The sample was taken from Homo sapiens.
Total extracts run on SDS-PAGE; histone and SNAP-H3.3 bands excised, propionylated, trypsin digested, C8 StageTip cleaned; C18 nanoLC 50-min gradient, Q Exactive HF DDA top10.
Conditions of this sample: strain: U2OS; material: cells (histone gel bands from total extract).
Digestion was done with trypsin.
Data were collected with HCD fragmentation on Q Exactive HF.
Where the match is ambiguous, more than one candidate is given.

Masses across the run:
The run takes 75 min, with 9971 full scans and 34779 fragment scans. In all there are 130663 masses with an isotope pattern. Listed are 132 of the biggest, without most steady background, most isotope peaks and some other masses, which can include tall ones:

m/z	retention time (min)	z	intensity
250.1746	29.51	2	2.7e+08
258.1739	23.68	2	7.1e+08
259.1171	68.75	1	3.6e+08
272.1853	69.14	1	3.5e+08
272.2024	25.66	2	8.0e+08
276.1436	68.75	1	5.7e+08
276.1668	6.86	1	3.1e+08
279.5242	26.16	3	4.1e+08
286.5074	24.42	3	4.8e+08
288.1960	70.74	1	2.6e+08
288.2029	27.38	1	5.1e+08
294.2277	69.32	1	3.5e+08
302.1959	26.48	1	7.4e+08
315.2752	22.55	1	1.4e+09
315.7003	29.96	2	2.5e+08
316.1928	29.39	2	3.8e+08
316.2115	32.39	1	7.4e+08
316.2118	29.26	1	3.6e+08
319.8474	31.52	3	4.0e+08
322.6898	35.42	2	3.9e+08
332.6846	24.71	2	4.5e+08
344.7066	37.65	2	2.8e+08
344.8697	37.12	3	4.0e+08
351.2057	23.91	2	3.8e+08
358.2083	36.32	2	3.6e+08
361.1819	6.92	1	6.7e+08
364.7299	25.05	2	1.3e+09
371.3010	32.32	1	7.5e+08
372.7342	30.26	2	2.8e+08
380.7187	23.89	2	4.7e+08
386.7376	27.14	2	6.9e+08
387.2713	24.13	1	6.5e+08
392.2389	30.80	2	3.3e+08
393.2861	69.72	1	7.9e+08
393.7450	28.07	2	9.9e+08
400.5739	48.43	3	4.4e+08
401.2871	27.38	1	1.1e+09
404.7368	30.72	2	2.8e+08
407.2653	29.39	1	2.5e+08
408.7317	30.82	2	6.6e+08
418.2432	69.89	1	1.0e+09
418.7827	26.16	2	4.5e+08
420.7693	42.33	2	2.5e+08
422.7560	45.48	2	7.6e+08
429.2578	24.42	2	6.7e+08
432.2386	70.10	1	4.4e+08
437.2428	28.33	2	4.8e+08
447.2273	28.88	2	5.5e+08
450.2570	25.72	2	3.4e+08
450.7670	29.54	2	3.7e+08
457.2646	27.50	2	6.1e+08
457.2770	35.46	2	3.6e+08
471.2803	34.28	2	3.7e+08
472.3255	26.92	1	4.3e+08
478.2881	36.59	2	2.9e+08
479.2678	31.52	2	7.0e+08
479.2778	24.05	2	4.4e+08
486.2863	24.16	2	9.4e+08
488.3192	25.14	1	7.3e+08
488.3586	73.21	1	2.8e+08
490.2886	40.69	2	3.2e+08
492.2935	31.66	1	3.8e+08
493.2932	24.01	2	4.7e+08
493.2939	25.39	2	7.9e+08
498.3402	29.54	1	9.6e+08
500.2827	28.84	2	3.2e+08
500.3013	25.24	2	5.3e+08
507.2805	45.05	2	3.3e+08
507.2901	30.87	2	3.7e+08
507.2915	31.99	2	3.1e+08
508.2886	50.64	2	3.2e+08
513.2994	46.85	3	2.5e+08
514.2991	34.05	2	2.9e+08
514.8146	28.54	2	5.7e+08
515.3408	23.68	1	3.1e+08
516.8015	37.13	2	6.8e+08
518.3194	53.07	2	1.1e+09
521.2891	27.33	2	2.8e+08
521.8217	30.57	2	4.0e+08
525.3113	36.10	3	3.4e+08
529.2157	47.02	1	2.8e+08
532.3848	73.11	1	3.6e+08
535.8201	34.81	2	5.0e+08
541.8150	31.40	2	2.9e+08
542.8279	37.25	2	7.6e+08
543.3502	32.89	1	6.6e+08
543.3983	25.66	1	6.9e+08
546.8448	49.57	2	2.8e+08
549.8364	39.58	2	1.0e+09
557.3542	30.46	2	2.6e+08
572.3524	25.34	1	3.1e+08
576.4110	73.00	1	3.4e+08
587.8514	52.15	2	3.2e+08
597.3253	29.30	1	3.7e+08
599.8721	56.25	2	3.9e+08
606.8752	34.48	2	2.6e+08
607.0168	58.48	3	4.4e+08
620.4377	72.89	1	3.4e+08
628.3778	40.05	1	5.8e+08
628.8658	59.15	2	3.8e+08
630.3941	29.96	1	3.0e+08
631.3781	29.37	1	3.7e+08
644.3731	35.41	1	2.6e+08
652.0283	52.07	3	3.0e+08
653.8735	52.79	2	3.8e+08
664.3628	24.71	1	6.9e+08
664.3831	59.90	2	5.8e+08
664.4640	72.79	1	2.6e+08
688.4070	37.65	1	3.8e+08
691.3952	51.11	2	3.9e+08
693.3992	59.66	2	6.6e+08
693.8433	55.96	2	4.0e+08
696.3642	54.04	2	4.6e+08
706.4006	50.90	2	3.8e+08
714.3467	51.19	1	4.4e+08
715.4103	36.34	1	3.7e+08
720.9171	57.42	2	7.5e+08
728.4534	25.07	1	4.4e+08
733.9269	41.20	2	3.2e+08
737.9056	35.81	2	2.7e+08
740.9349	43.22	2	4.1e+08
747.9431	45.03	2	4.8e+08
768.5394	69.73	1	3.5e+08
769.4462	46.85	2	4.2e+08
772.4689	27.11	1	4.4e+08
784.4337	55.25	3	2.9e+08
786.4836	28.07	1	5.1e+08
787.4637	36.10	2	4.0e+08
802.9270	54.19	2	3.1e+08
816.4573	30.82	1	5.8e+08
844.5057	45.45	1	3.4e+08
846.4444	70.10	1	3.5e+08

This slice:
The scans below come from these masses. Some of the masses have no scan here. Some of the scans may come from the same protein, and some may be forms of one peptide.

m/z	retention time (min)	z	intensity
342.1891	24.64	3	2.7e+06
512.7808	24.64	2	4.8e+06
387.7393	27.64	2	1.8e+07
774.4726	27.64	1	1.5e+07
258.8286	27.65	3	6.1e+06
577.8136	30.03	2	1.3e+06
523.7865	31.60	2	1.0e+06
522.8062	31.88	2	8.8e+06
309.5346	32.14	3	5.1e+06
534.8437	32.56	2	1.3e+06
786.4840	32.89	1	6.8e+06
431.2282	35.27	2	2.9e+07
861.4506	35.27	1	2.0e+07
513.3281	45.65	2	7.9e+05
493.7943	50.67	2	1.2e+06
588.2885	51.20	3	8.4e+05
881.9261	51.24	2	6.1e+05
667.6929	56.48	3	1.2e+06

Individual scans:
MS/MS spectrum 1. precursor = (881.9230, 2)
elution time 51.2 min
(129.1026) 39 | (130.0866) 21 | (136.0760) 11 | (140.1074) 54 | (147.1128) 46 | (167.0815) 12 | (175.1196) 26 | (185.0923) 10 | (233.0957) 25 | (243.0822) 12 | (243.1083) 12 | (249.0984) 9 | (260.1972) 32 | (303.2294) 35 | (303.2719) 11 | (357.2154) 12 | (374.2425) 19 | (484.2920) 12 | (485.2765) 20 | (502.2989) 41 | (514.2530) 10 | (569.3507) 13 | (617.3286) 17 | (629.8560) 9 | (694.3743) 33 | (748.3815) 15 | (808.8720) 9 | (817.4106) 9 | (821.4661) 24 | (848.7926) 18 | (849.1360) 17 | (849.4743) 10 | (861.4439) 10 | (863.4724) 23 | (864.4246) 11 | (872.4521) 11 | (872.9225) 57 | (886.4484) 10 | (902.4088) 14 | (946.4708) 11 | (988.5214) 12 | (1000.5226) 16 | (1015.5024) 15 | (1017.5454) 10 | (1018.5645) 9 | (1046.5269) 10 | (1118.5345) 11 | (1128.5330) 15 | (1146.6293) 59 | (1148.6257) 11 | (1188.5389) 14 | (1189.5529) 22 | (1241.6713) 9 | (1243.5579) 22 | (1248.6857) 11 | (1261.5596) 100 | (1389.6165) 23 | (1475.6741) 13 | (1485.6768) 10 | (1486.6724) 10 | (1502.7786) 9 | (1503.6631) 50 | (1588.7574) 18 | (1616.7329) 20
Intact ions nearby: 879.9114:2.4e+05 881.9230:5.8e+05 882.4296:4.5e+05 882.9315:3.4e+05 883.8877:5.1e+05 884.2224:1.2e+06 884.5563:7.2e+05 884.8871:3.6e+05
Peak annotations: y1-H2O (129.1026), y1-NH3 (130.0866), y1 (147.1128), a2 (233.0957), b2-H2O (243.0822), int. QN (243.1083), y2 (260.1972), y3-NH3 (357.2154), y3 (374.2425), y4-H2O (484.2920), y4-NH3 (485.2765), y4 (502.2989), y5 (617.3286), y10(2+) (629.8560), y11(2+) (694.3743), b13(2+) (808.8720), y13(2+) (817.4106), y7 (861.4439), p-H2O(2+) (872.9225), b7 (902.4088), y8-NH3 (1000.5226), b8 (1015.5024), y8 (1017.5454), b9-H2O (1128.5330), y10-NH3 (1241.6713), b10-H2O (1243.5579), b10 (1261.5596), b11 (1389.6165), a12 (1475.6741), y12 (1502.7786), b12 (1503.6631), a13 (1588.7574), b13 (1616.7329)
Likeliest peptide: EMDEQIRLMDQNLK, probability 0.99
Source protein: Isoform 2 of Tropomyosin alpha-3 chain (TPM3, P06753-2) (or a close relative)

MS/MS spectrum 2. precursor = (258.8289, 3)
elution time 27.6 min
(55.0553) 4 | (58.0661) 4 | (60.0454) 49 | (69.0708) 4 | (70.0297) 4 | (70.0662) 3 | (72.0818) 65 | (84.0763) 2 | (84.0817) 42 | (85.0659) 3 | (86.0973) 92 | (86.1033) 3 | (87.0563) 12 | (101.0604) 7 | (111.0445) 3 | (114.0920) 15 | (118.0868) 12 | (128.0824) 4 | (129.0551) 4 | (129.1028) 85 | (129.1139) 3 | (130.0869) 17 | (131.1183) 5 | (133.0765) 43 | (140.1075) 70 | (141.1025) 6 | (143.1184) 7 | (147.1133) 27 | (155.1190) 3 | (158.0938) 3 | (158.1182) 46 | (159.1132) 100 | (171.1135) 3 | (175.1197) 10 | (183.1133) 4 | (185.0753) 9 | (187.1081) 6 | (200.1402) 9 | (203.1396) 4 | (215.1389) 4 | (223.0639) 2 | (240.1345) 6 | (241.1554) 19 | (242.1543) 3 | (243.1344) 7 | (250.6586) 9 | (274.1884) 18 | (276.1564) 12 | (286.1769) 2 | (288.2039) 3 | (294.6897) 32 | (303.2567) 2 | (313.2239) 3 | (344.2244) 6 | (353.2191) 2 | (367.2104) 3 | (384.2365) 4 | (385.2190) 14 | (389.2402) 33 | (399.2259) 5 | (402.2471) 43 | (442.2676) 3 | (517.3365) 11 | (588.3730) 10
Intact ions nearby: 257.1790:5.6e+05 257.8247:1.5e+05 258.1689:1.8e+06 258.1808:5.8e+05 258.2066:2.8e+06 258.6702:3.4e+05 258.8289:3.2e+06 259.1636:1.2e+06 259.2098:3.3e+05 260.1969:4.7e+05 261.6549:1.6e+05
Peak annotations: a1 (60.0454), imm V (72.0818), imm K-NH3 (84.0817), imm L/I (86.0973), y1-H2O (129.1028), y1-NH3 (130.0869), int. VA-CO (143.1184), y1 (147.1133), a2 (159.1132), int. VA (171.1135), b2 (187.1081), int. AK (200.1402), int. LE-CO (215.1389), b3-H2O (240.1345), int. LE (243.1344), y4-NH3(2+) (250.6586), y2 (276.1564), y5-NH3(2+) (286.1769), y5(2+) (294.6897), int. AKL (313.2239), y6(2+) (344.2244), y3 (389.2402), int. AKLE (442.2676), y4 (517.3365), y5 (588.3730)
Likeliest peptide: SVAKLEK, probability 0.99
Source protein: Isoform 2 of Tropomyosin alpha-3 chain (TPM3, P06753-2) (or a close relative)

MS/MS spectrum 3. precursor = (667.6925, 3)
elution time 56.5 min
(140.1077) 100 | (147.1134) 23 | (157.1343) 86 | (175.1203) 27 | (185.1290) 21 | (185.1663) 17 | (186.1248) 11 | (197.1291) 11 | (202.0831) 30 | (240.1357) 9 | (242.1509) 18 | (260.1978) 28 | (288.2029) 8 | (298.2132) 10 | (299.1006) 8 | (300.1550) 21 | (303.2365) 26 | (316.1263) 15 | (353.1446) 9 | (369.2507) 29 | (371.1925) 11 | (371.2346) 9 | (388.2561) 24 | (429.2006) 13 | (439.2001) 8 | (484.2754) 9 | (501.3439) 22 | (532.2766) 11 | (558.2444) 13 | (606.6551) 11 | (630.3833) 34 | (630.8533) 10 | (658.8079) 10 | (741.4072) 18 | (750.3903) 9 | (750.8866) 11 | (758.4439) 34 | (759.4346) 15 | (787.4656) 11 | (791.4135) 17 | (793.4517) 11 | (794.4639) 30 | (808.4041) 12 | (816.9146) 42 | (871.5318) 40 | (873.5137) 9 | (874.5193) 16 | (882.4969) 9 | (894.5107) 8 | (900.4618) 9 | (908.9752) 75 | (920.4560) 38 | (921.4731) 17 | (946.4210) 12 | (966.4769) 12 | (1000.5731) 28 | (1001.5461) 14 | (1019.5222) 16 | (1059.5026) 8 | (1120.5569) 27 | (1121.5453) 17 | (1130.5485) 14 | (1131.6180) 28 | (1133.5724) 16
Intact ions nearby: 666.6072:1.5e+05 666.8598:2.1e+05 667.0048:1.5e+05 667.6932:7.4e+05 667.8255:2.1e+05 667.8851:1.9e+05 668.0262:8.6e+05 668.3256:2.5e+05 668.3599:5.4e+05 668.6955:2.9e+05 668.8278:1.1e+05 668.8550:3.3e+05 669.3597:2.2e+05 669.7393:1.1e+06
Peak annotations: y1 (147.1134), a2 (157.1343), b2 (185.1290), int. LQ (242.1509), y2 (260.1978), int. LK(+56.03) (298.2132), int. K(+56.03)D (300.1550), b3 (369.2507), int. ELQ (371.1925), y3-NH3 (371.2346), y3 (388.2561), int. K(+56.03)DE (429.2006), b4 (484.2754), y4 (501.3439), int. K(+56.03)DEE (558.2444), y5 (630.3833), y6-NH3 (741.4072), y12-H2O(2+) (750.3903), y12-NH3(2+) (750.8866), y6 (758.4439), y13-NH3(2+) (808.4041), y13(2+) (816.9146), y7 (871.5318), y14-NH3(2+) (900.4618), y14(2+) (908.9752), y8 (1000.5731), b9 (1130.5485), y9 (1131.6180)
Likeliest peptide: ALK(+56.03)DEEKMELQEIQLK, probability 0.90
Source protein: Isoform 2 of Tropomyosin alpha-3 chain (TPM3, P06753-2) (or a close relative)

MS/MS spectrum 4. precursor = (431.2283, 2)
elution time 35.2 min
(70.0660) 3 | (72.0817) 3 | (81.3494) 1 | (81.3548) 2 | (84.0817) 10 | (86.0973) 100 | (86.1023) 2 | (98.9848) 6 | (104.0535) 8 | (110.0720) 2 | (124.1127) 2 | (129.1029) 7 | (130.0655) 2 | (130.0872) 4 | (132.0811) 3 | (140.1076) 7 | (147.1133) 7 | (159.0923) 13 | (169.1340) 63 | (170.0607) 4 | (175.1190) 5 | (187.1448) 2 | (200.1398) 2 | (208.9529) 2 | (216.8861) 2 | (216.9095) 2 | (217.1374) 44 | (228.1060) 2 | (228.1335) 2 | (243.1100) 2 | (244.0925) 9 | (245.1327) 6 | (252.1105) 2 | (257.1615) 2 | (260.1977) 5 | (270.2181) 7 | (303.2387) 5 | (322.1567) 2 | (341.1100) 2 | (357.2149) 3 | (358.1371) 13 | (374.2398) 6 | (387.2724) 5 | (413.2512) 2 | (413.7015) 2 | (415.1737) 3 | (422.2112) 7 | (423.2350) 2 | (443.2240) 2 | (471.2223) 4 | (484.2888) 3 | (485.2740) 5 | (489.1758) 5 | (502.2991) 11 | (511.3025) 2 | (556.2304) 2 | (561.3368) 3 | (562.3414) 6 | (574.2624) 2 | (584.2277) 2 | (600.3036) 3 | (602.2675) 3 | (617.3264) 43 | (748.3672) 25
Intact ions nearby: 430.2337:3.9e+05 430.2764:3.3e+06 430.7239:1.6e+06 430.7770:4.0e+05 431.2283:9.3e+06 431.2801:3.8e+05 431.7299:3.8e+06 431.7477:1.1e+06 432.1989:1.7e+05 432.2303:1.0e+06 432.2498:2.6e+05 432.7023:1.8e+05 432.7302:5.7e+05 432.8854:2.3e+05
Against scan 1, this peptide measures about 901.39 Da lighter. Recurring here: that scan's y1, y2, y3, y4 and y5. Moved by the same mass: that scan's b12 to 602.2675 (b5 here).
Peak annotations: imm K-NH3 (84.0817), imm L/I (86.0973), imm M (104.0535), y1-H2O (129.1029), y1-NH3 (130.0872), y1 (147.1133), int. NL-CO (200.1398), a2 (217.1374), int. NL (228.1335), int. QN (243.1100), int. DQ (244.0925), b2 (245.1327), y2 (260.1977), y3-NH3 (357.2149), int. DQN (358.1371), y3 (374.2398), int. DQNL (471.2223), y4-H2O (484.2888), y4-NH3 (485.2740), int. MDQN (489.1758), y4 (502.2991), a5 (574.2624), y5-NH3 (600.3036), b5 (602.2675), y5 (617.3264), y6 (748.3672)
Likeliest peptide: LMDQNLK, probability 0.99
Source protein: Isoform 2 of Tropomyosin alpha-3 chain (TPM3, P06753-2) (or a close relative)

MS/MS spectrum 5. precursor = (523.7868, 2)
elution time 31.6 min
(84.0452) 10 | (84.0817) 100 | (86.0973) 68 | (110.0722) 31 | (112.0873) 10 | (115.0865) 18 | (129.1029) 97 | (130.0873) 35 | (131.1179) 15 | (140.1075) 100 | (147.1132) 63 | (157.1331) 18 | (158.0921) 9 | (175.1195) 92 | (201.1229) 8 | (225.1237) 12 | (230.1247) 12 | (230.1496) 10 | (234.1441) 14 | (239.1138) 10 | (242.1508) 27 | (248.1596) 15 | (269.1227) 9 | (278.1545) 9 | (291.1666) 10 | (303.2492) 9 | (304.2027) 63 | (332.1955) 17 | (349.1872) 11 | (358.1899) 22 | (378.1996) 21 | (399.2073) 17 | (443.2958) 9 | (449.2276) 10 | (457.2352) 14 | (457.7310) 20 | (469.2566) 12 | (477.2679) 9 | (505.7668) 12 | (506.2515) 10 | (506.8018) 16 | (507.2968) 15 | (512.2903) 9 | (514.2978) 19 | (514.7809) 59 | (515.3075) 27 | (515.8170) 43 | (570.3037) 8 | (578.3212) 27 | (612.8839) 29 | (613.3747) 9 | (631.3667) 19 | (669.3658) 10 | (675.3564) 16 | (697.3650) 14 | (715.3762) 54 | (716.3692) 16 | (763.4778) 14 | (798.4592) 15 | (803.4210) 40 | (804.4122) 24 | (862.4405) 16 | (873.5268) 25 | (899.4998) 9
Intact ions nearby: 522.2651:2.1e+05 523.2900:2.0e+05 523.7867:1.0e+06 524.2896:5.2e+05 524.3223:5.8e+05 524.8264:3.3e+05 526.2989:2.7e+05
Peak annotations: imm K-NH3 (84.0817), imm H (110.0722), y1-H2O (129.1029), y1-NH3 (130.0873), y1 (147.1132), a1 (157.1331), y2 (234.1441), y3 (291.1666), a2 (304.2027), b2 (332.1955), y7-H2O(2+) (349.1872), y7(2+) (358.1899), y4 (378.1996), b3 (469.2566), y5 (477.2679), p-H2O(2+) (514.7809), b4 (570.3037), y6 (578.3212), b5 (669.3658), y7-H2O (697.3650), y7 (715.3762), y8 (862.4405)
Likeliest peptide: K(+56.03)FHTVSGSK, probability 0.90
Source protein: Heterogeneous nuclear ribonucleoprotein A/B (HNRNPAB, Q99729)

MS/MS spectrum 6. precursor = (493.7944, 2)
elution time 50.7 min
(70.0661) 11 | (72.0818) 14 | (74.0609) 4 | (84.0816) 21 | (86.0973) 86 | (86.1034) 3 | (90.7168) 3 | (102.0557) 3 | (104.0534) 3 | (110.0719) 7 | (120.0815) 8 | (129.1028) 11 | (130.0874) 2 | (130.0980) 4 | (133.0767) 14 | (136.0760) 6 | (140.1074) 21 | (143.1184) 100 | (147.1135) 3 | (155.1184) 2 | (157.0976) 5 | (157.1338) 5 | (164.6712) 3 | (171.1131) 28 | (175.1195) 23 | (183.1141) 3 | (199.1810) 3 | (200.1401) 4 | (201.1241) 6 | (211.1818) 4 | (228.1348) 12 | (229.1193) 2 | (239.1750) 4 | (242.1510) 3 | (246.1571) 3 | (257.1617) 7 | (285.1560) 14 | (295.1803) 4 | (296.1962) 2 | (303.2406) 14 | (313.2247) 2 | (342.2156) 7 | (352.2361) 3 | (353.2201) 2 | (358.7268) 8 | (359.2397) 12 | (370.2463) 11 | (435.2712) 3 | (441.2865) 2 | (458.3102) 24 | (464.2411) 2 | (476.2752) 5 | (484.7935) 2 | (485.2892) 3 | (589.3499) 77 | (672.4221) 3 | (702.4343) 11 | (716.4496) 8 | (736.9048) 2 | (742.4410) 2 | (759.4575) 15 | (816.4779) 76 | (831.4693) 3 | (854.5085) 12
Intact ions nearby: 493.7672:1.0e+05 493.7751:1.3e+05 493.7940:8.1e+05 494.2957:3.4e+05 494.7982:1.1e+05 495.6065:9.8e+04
Peak annotations: imm V (72.0818), imm L/I (86.0973), imm M (104.0534), a2 (143.1184), b2 (171.1131), y1 (175.1195), a3 (200.1401), b3 (228.1348), a4 (257.1617), b4 (285.1560), y4(2+) (295.1803), y2-NH3 (342.2156), y2 (359.2397), y3-NH3 (441.2865), y3 (458.3102), p-H2O(2+) (484.7935), y4 (589.3499), y5 (702.4343), y6 (759.4575), y7 (816.4779)
Likeliest peptide: GLGGIMVK(+56.03)R, probability 0.90
Source protein: Metastasis-associated protein MTA2 (MTA2, O94776)

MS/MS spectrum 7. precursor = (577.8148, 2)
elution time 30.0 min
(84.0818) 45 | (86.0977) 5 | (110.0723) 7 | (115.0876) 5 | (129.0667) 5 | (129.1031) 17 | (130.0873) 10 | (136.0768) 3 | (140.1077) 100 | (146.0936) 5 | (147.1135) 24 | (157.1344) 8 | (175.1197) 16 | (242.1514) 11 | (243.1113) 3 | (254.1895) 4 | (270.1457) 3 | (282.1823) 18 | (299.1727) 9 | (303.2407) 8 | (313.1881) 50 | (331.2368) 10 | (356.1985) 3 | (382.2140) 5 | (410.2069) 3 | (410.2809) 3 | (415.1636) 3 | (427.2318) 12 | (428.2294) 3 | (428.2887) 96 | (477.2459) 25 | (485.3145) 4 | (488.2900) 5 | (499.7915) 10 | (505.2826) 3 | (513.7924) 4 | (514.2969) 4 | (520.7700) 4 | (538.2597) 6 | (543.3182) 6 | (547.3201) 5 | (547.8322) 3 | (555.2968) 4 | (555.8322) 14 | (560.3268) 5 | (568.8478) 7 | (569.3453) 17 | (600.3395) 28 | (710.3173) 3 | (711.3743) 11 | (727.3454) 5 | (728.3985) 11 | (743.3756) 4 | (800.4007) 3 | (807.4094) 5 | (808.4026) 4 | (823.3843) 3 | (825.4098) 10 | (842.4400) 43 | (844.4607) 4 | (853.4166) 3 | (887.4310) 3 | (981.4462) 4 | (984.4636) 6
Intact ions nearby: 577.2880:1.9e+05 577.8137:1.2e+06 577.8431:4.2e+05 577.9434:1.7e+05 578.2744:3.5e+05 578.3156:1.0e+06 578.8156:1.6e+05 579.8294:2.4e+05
Peak annotations: imm K-NH3 (84.0818), b2 (129.0667), y1-H2O (129.1031), y1-NH3 (130.0873), y1 (147.1135), int. GK(+56.03) (242.1514), int. NQ (243.1113), int. PK(+56.03)-CO (254.1895), int. PK(+56.03) (282.1823), int. K(+56.03)N (299.1727), b3 (313.1881), y2 (331.2368), b4-NH3 (410.2069), y3-H2O (410.2809), b4 (427.2318), y3 (428.2887), y8(2+) (513.7924), y8(2+) 13C (514.2969), b5-NH3 (538.2597), y4 (543.3182), b5 (555.2968), y5 (600.3395), b7-NH3 (710.3173), y6-NH3 (711.3743), b7 (727.3454), y6 (728.3985), y7-NH3 (825.4098), y7 (842.4400)
Likeliest peptide: AGK(+56.03)NQGDPK(+56.03)K, probability 0.90
Source protein: Nucleolin (NCL, P19338)

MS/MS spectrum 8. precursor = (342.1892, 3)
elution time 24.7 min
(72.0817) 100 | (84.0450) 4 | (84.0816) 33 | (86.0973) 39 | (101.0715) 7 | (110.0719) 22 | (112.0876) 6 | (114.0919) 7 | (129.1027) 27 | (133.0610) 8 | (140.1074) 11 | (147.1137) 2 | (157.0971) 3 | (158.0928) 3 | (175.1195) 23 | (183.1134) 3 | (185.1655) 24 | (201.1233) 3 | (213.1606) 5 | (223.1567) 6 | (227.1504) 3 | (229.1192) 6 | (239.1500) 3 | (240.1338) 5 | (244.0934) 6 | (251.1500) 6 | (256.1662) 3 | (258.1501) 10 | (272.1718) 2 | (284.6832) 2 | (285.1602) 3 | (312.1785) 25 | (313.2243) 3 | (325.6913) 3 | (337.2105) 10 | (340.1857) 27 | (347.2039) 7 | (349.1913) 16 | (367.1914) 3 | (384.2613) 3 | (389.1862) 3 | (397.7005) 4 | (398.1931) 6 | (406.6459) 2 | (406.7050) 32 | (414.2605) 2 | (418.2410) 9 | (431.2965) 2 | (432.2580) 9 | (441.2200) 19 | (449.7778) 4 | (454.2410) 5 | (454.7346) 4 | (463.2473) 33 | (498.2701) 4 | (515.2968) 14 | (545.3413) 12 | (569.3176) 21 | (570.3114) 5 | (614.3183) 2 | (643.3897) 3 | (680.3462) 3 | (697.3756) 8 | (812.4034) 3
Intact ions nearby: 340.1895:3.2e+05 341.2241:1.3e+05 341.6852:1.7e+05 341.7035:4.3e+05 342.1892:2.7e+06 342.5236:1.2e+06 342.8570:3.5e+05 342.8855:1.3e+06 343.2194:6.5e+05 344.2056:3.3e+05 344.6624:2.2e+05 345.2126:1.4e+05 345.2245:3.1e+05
Peak annotations: imm V (72.0817), imm E-H2O (84.0450), imm K-NH3 (84.0816), imm L/I (86.0973), imm Q (101.0715), imm H (110.0719), imm R-NH3 (112.0876), y1-NH3 (158.0928), y1 (175.1195), a2 (185.1655), int. LD-CO (201.1233), b2 (213.1606), int. LD (229.1192), int. DQ (244.0934), y4(2+) (285.1602), y2 (312.1785), y5-H2O(2+) (340.1857), y5(2+) (349.1913), y6-H2O(2+) (397.7005), y6-NH3(2+) (398.1931), y6(2+) (406.7050), y3 (441.2200), y7-H2O(2+) (454.2410), y7-NH3(2+) (454.7346), y7(2+) (463.2473), y4 (569.3176), y5-NH3 (680.3462), y5 (697.3756), y6 (812.4034)
Likeliest peptide: VLDQKEHR, probability 0.99
Source protein: Heterogeneous nuclear ribonucleoprotein A/B (HNRNPAB, Q99729)

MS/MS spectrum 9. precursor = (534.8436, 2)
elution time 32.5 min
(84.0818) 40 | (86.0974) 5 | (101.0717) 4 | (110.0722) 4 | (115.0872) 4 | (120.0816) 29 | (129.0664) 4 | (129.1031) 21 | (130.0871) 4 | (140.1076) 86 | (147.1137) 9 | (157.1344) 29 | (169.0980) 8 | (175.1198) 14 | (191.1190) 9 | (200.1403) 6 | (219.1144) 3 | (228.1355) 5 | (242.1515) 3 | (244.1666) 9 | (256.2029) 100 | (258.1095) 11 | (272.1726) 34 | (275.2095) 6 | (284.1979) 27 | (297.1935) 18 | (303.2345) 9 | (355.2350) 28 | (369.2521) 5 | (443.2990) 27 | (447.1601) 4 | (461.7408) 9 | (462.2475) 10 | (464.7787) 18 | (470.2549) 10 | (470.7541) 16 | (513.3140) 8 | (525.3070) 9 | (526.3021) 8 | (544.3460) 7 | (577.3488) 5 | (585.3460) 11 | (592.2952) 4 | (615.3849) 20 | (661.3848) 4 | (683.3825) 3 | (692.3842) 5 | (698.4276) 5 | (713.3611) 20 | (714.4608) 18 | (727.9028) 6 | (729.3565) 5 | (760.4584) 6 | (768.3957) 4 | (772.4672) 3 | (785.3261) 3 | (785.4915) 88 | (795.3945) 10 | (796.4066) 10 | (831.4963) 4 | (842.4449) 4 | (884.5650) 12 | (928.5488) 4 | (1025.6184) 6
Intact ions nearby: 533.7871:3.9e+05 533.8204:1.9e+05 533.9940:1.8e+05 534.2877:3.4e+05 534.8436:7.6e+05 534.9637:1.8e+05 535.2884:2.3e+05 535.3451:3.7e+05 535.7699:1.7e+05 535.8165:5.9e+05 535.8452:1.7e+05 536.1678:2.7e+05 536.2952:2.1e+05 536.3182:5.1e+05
Peak annotations: imm K-NH3 (84.0818), y1-H2O (129.1031), y1-NH3 (130.0871), y1 (147.1137), a1 (157.1344), int. PA (169.0980), int. AK (200.1403), int. AVA (242.1515), a2 (256.2029), y2 (275.2095), b2 (284.1979), int. PAK (297.1935), b3 (355.2350), y4 (443.2990), y5 (544.3460), y6 (615.3849), y7 (714.4608), y8 (785.4915), y9 (884.5650)
Likeliest peptide: K(+56.03)VAVATPAKK, probability 0.90
Source protein: Nucleolin (NCL, P19338)

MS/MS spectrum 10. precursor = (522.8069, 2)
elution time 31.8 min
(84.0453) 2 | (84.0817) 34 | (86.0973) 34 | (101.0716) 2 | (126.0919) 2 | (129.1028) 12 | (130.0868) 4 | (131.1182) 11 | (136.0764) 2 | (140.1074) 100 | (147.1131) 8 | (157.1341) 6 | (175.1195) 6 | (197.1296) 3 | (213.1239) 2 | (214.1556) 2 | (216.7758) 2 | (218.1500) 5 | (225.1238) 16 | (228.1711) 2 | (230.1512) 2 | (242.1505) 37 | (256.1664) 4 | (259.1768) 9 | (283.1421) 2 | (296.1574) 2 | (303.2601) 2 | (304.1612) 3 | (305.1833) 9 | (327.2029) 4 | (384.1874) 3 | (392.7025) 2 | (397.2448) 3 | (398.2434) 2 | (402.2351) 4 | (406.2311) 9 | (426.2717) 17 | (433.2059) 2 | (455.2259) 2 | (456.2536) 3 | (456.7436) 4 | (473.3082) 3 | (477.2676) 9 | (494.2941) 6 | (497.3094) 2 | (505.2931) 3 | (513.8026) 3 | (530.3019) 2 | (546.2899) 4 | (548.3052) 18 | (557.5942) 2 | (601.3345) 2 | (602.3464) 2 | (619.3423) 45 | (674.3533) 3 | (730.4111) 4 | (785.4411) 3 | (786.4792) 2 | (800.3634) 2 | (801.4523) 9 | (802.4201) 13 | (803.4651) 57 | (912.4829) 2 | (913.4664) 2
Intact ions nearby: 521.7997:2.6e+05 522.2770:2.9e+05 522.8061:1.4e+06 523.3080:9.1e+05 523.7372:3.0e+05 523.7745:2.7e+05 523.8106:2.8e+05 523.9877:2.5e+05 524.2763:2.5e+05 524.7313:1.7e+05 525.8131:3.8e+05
Peak annotations: imm K-NH3 (84.0817), y1-H2O (129.1028), y1-NH3 (130.0868), y1 (147.1131), a2 (214.1556), y2 (218.1500), b2-NH3 (225.1238), int. K(+56.03)A-CO (228.1711), b2 (242.1505), int. K(+56.03)A (256.1664), y3 (305.1833), int. K(+56.03)AA (327.2029), int. K(+56.03)AAA (398.2434), y8(2+) (402.2351), y4 (406.2311), b3 (426.2717), y5 (477.2676), y9(2+) (494.2941), b4 (497.3094), p-H2O(2+) (513.8026), y6 (548.3052), y7-H2O (601.3345), y7 (619.3423), y8 (803.4651)
Likeliest peptide: GK(+56.03)K(+56.03)AAATSAK, probability 0.90
Source protein: Nucleolin (NCL, P19338)

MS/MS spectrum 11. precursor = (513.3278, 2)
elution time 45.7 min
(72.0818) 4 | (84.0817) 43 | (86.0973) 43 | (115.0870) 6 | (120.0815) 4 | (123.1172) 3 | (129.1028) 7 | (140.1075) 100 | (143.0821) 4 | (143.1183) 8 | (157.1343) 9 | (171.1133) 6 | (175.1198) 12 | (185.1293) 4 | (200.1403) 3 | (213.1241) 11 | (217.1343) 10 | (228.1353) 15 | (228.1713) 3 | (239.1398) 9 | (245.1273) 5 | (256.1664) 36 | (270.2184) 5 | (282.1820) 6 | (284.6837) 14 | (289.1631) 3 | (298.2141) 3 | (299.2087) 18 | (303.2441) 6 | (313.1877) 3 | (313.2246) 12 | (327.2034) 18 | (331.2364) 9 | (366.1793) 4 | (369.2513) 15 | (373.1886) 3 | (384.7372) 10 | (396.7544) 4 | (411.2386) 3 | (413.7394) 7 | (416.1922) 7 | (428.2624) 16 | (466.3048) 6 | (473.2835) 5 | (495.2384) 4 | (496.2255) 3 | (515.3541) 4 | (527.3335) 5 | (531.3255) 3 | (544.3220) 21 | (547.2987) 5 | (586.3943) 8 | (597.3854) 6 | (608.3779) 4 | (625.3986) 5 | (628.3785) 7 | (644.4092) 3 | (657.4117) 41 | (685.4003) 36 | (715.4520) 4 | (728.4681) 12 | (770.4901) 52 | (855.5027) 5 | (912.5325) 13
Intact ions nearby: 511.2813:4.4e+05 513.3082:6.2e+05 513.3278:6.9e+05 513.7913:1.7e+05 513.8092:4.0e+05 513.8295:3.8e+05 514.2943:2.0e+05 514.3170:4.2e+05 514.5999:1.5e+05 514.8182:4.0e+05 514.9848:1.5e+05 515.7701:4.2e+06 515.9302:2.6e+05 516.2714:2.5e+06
Peak annotations: imm L/I (86.0973), y1 (175.1198), a2 (228.1713), b2-NH3 (239.1398), b2 (256.1664), y2 (289.1631), int. LLA (298.2141), b3 (369.2513), y3 (473.2835), y4 (544.3220), y5 (657.4117), y6 (770.4901)
Likeliest peptide: AK(+56.03)LLAK(+56.03)NR, probability 0.90
Source protein: Metastasis-associated protein MTA2 (MTA2, O94776)

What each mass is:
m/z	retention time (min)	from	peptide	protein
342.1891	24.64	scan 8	VLDQKEHR	HNRNPAB
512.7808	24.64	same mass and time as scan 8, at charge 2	VLDQKEHR	HNRNPAB
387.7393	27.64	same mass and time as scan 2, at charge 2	SVAKLEK	TPM3 (or a close relative)
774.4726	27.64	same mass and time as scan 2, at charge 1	SVAKLEK	TPM3 (or a close relative)
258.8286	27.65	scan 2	SVAKLEK	TPM3 (or a close relative)
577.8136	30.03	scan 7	AGK(+56.03)NQGDPK(+56.03)K	NCL
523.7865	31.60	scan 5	K(+56.03)FHTVSGSK	HNRNPAB
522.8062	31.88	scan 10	GK(+56.03)K(+56.03)AAATSAK	NCL
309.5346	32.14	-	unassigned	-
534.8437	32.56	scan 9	K(+56.03)VAVATPAKK	NCL
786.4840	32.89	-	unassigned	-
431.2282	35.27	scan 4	LMDQNLK	TPM3 (or a close relative)
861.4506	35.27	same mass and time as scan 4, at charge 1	LMDQNLK	TPM3 (or a close relative)
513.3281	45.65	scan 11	AK(+56.03)LLAK(+56.03)NR	MTA2
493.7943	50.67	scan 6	GLGGIMVK(+56.03)R	MTA2
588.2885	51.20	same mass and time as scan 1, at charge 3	EMDEQIRLMDQNLK	TPM3 (or a close relative)
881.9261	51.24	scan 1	EMDEQIRLMDQNLK	TPM3 (or a close relative)
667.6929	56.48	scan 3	ALK(+56.03)DEEKMELQEIQLK	TPM3 (or a close relative)

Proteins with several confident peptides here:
- Scans 1, 2, 3 and 4: 4 peptides of Isoform 2 of Tropomyosin alpha-3 chain (TPM3, P06753-2). These scans cover residues 98-113, 156-169 and 209-215 of its 248 residues. Each could also come from a close relative.
- Scans 5 and 8: 2 peptides of Heterogeneous nuclear ribonucleoprotein A/B (HNRNPAB, Q99729). These scans cover residues 126-133 and 215-223 of its 332 residues.
- Scans 6 and 11: 2 peptides of Metastasis-associated protein MTA2 (MTA2, O94776). These scans cover residues 444-451 and 552-560 of its 668 residues.
- Scans 7, 9 and 10: 3 peptides of Nucleolin (NCL, P19338). These scans cover residues 7-16, 53-62 and 71-80 of its 710 residues.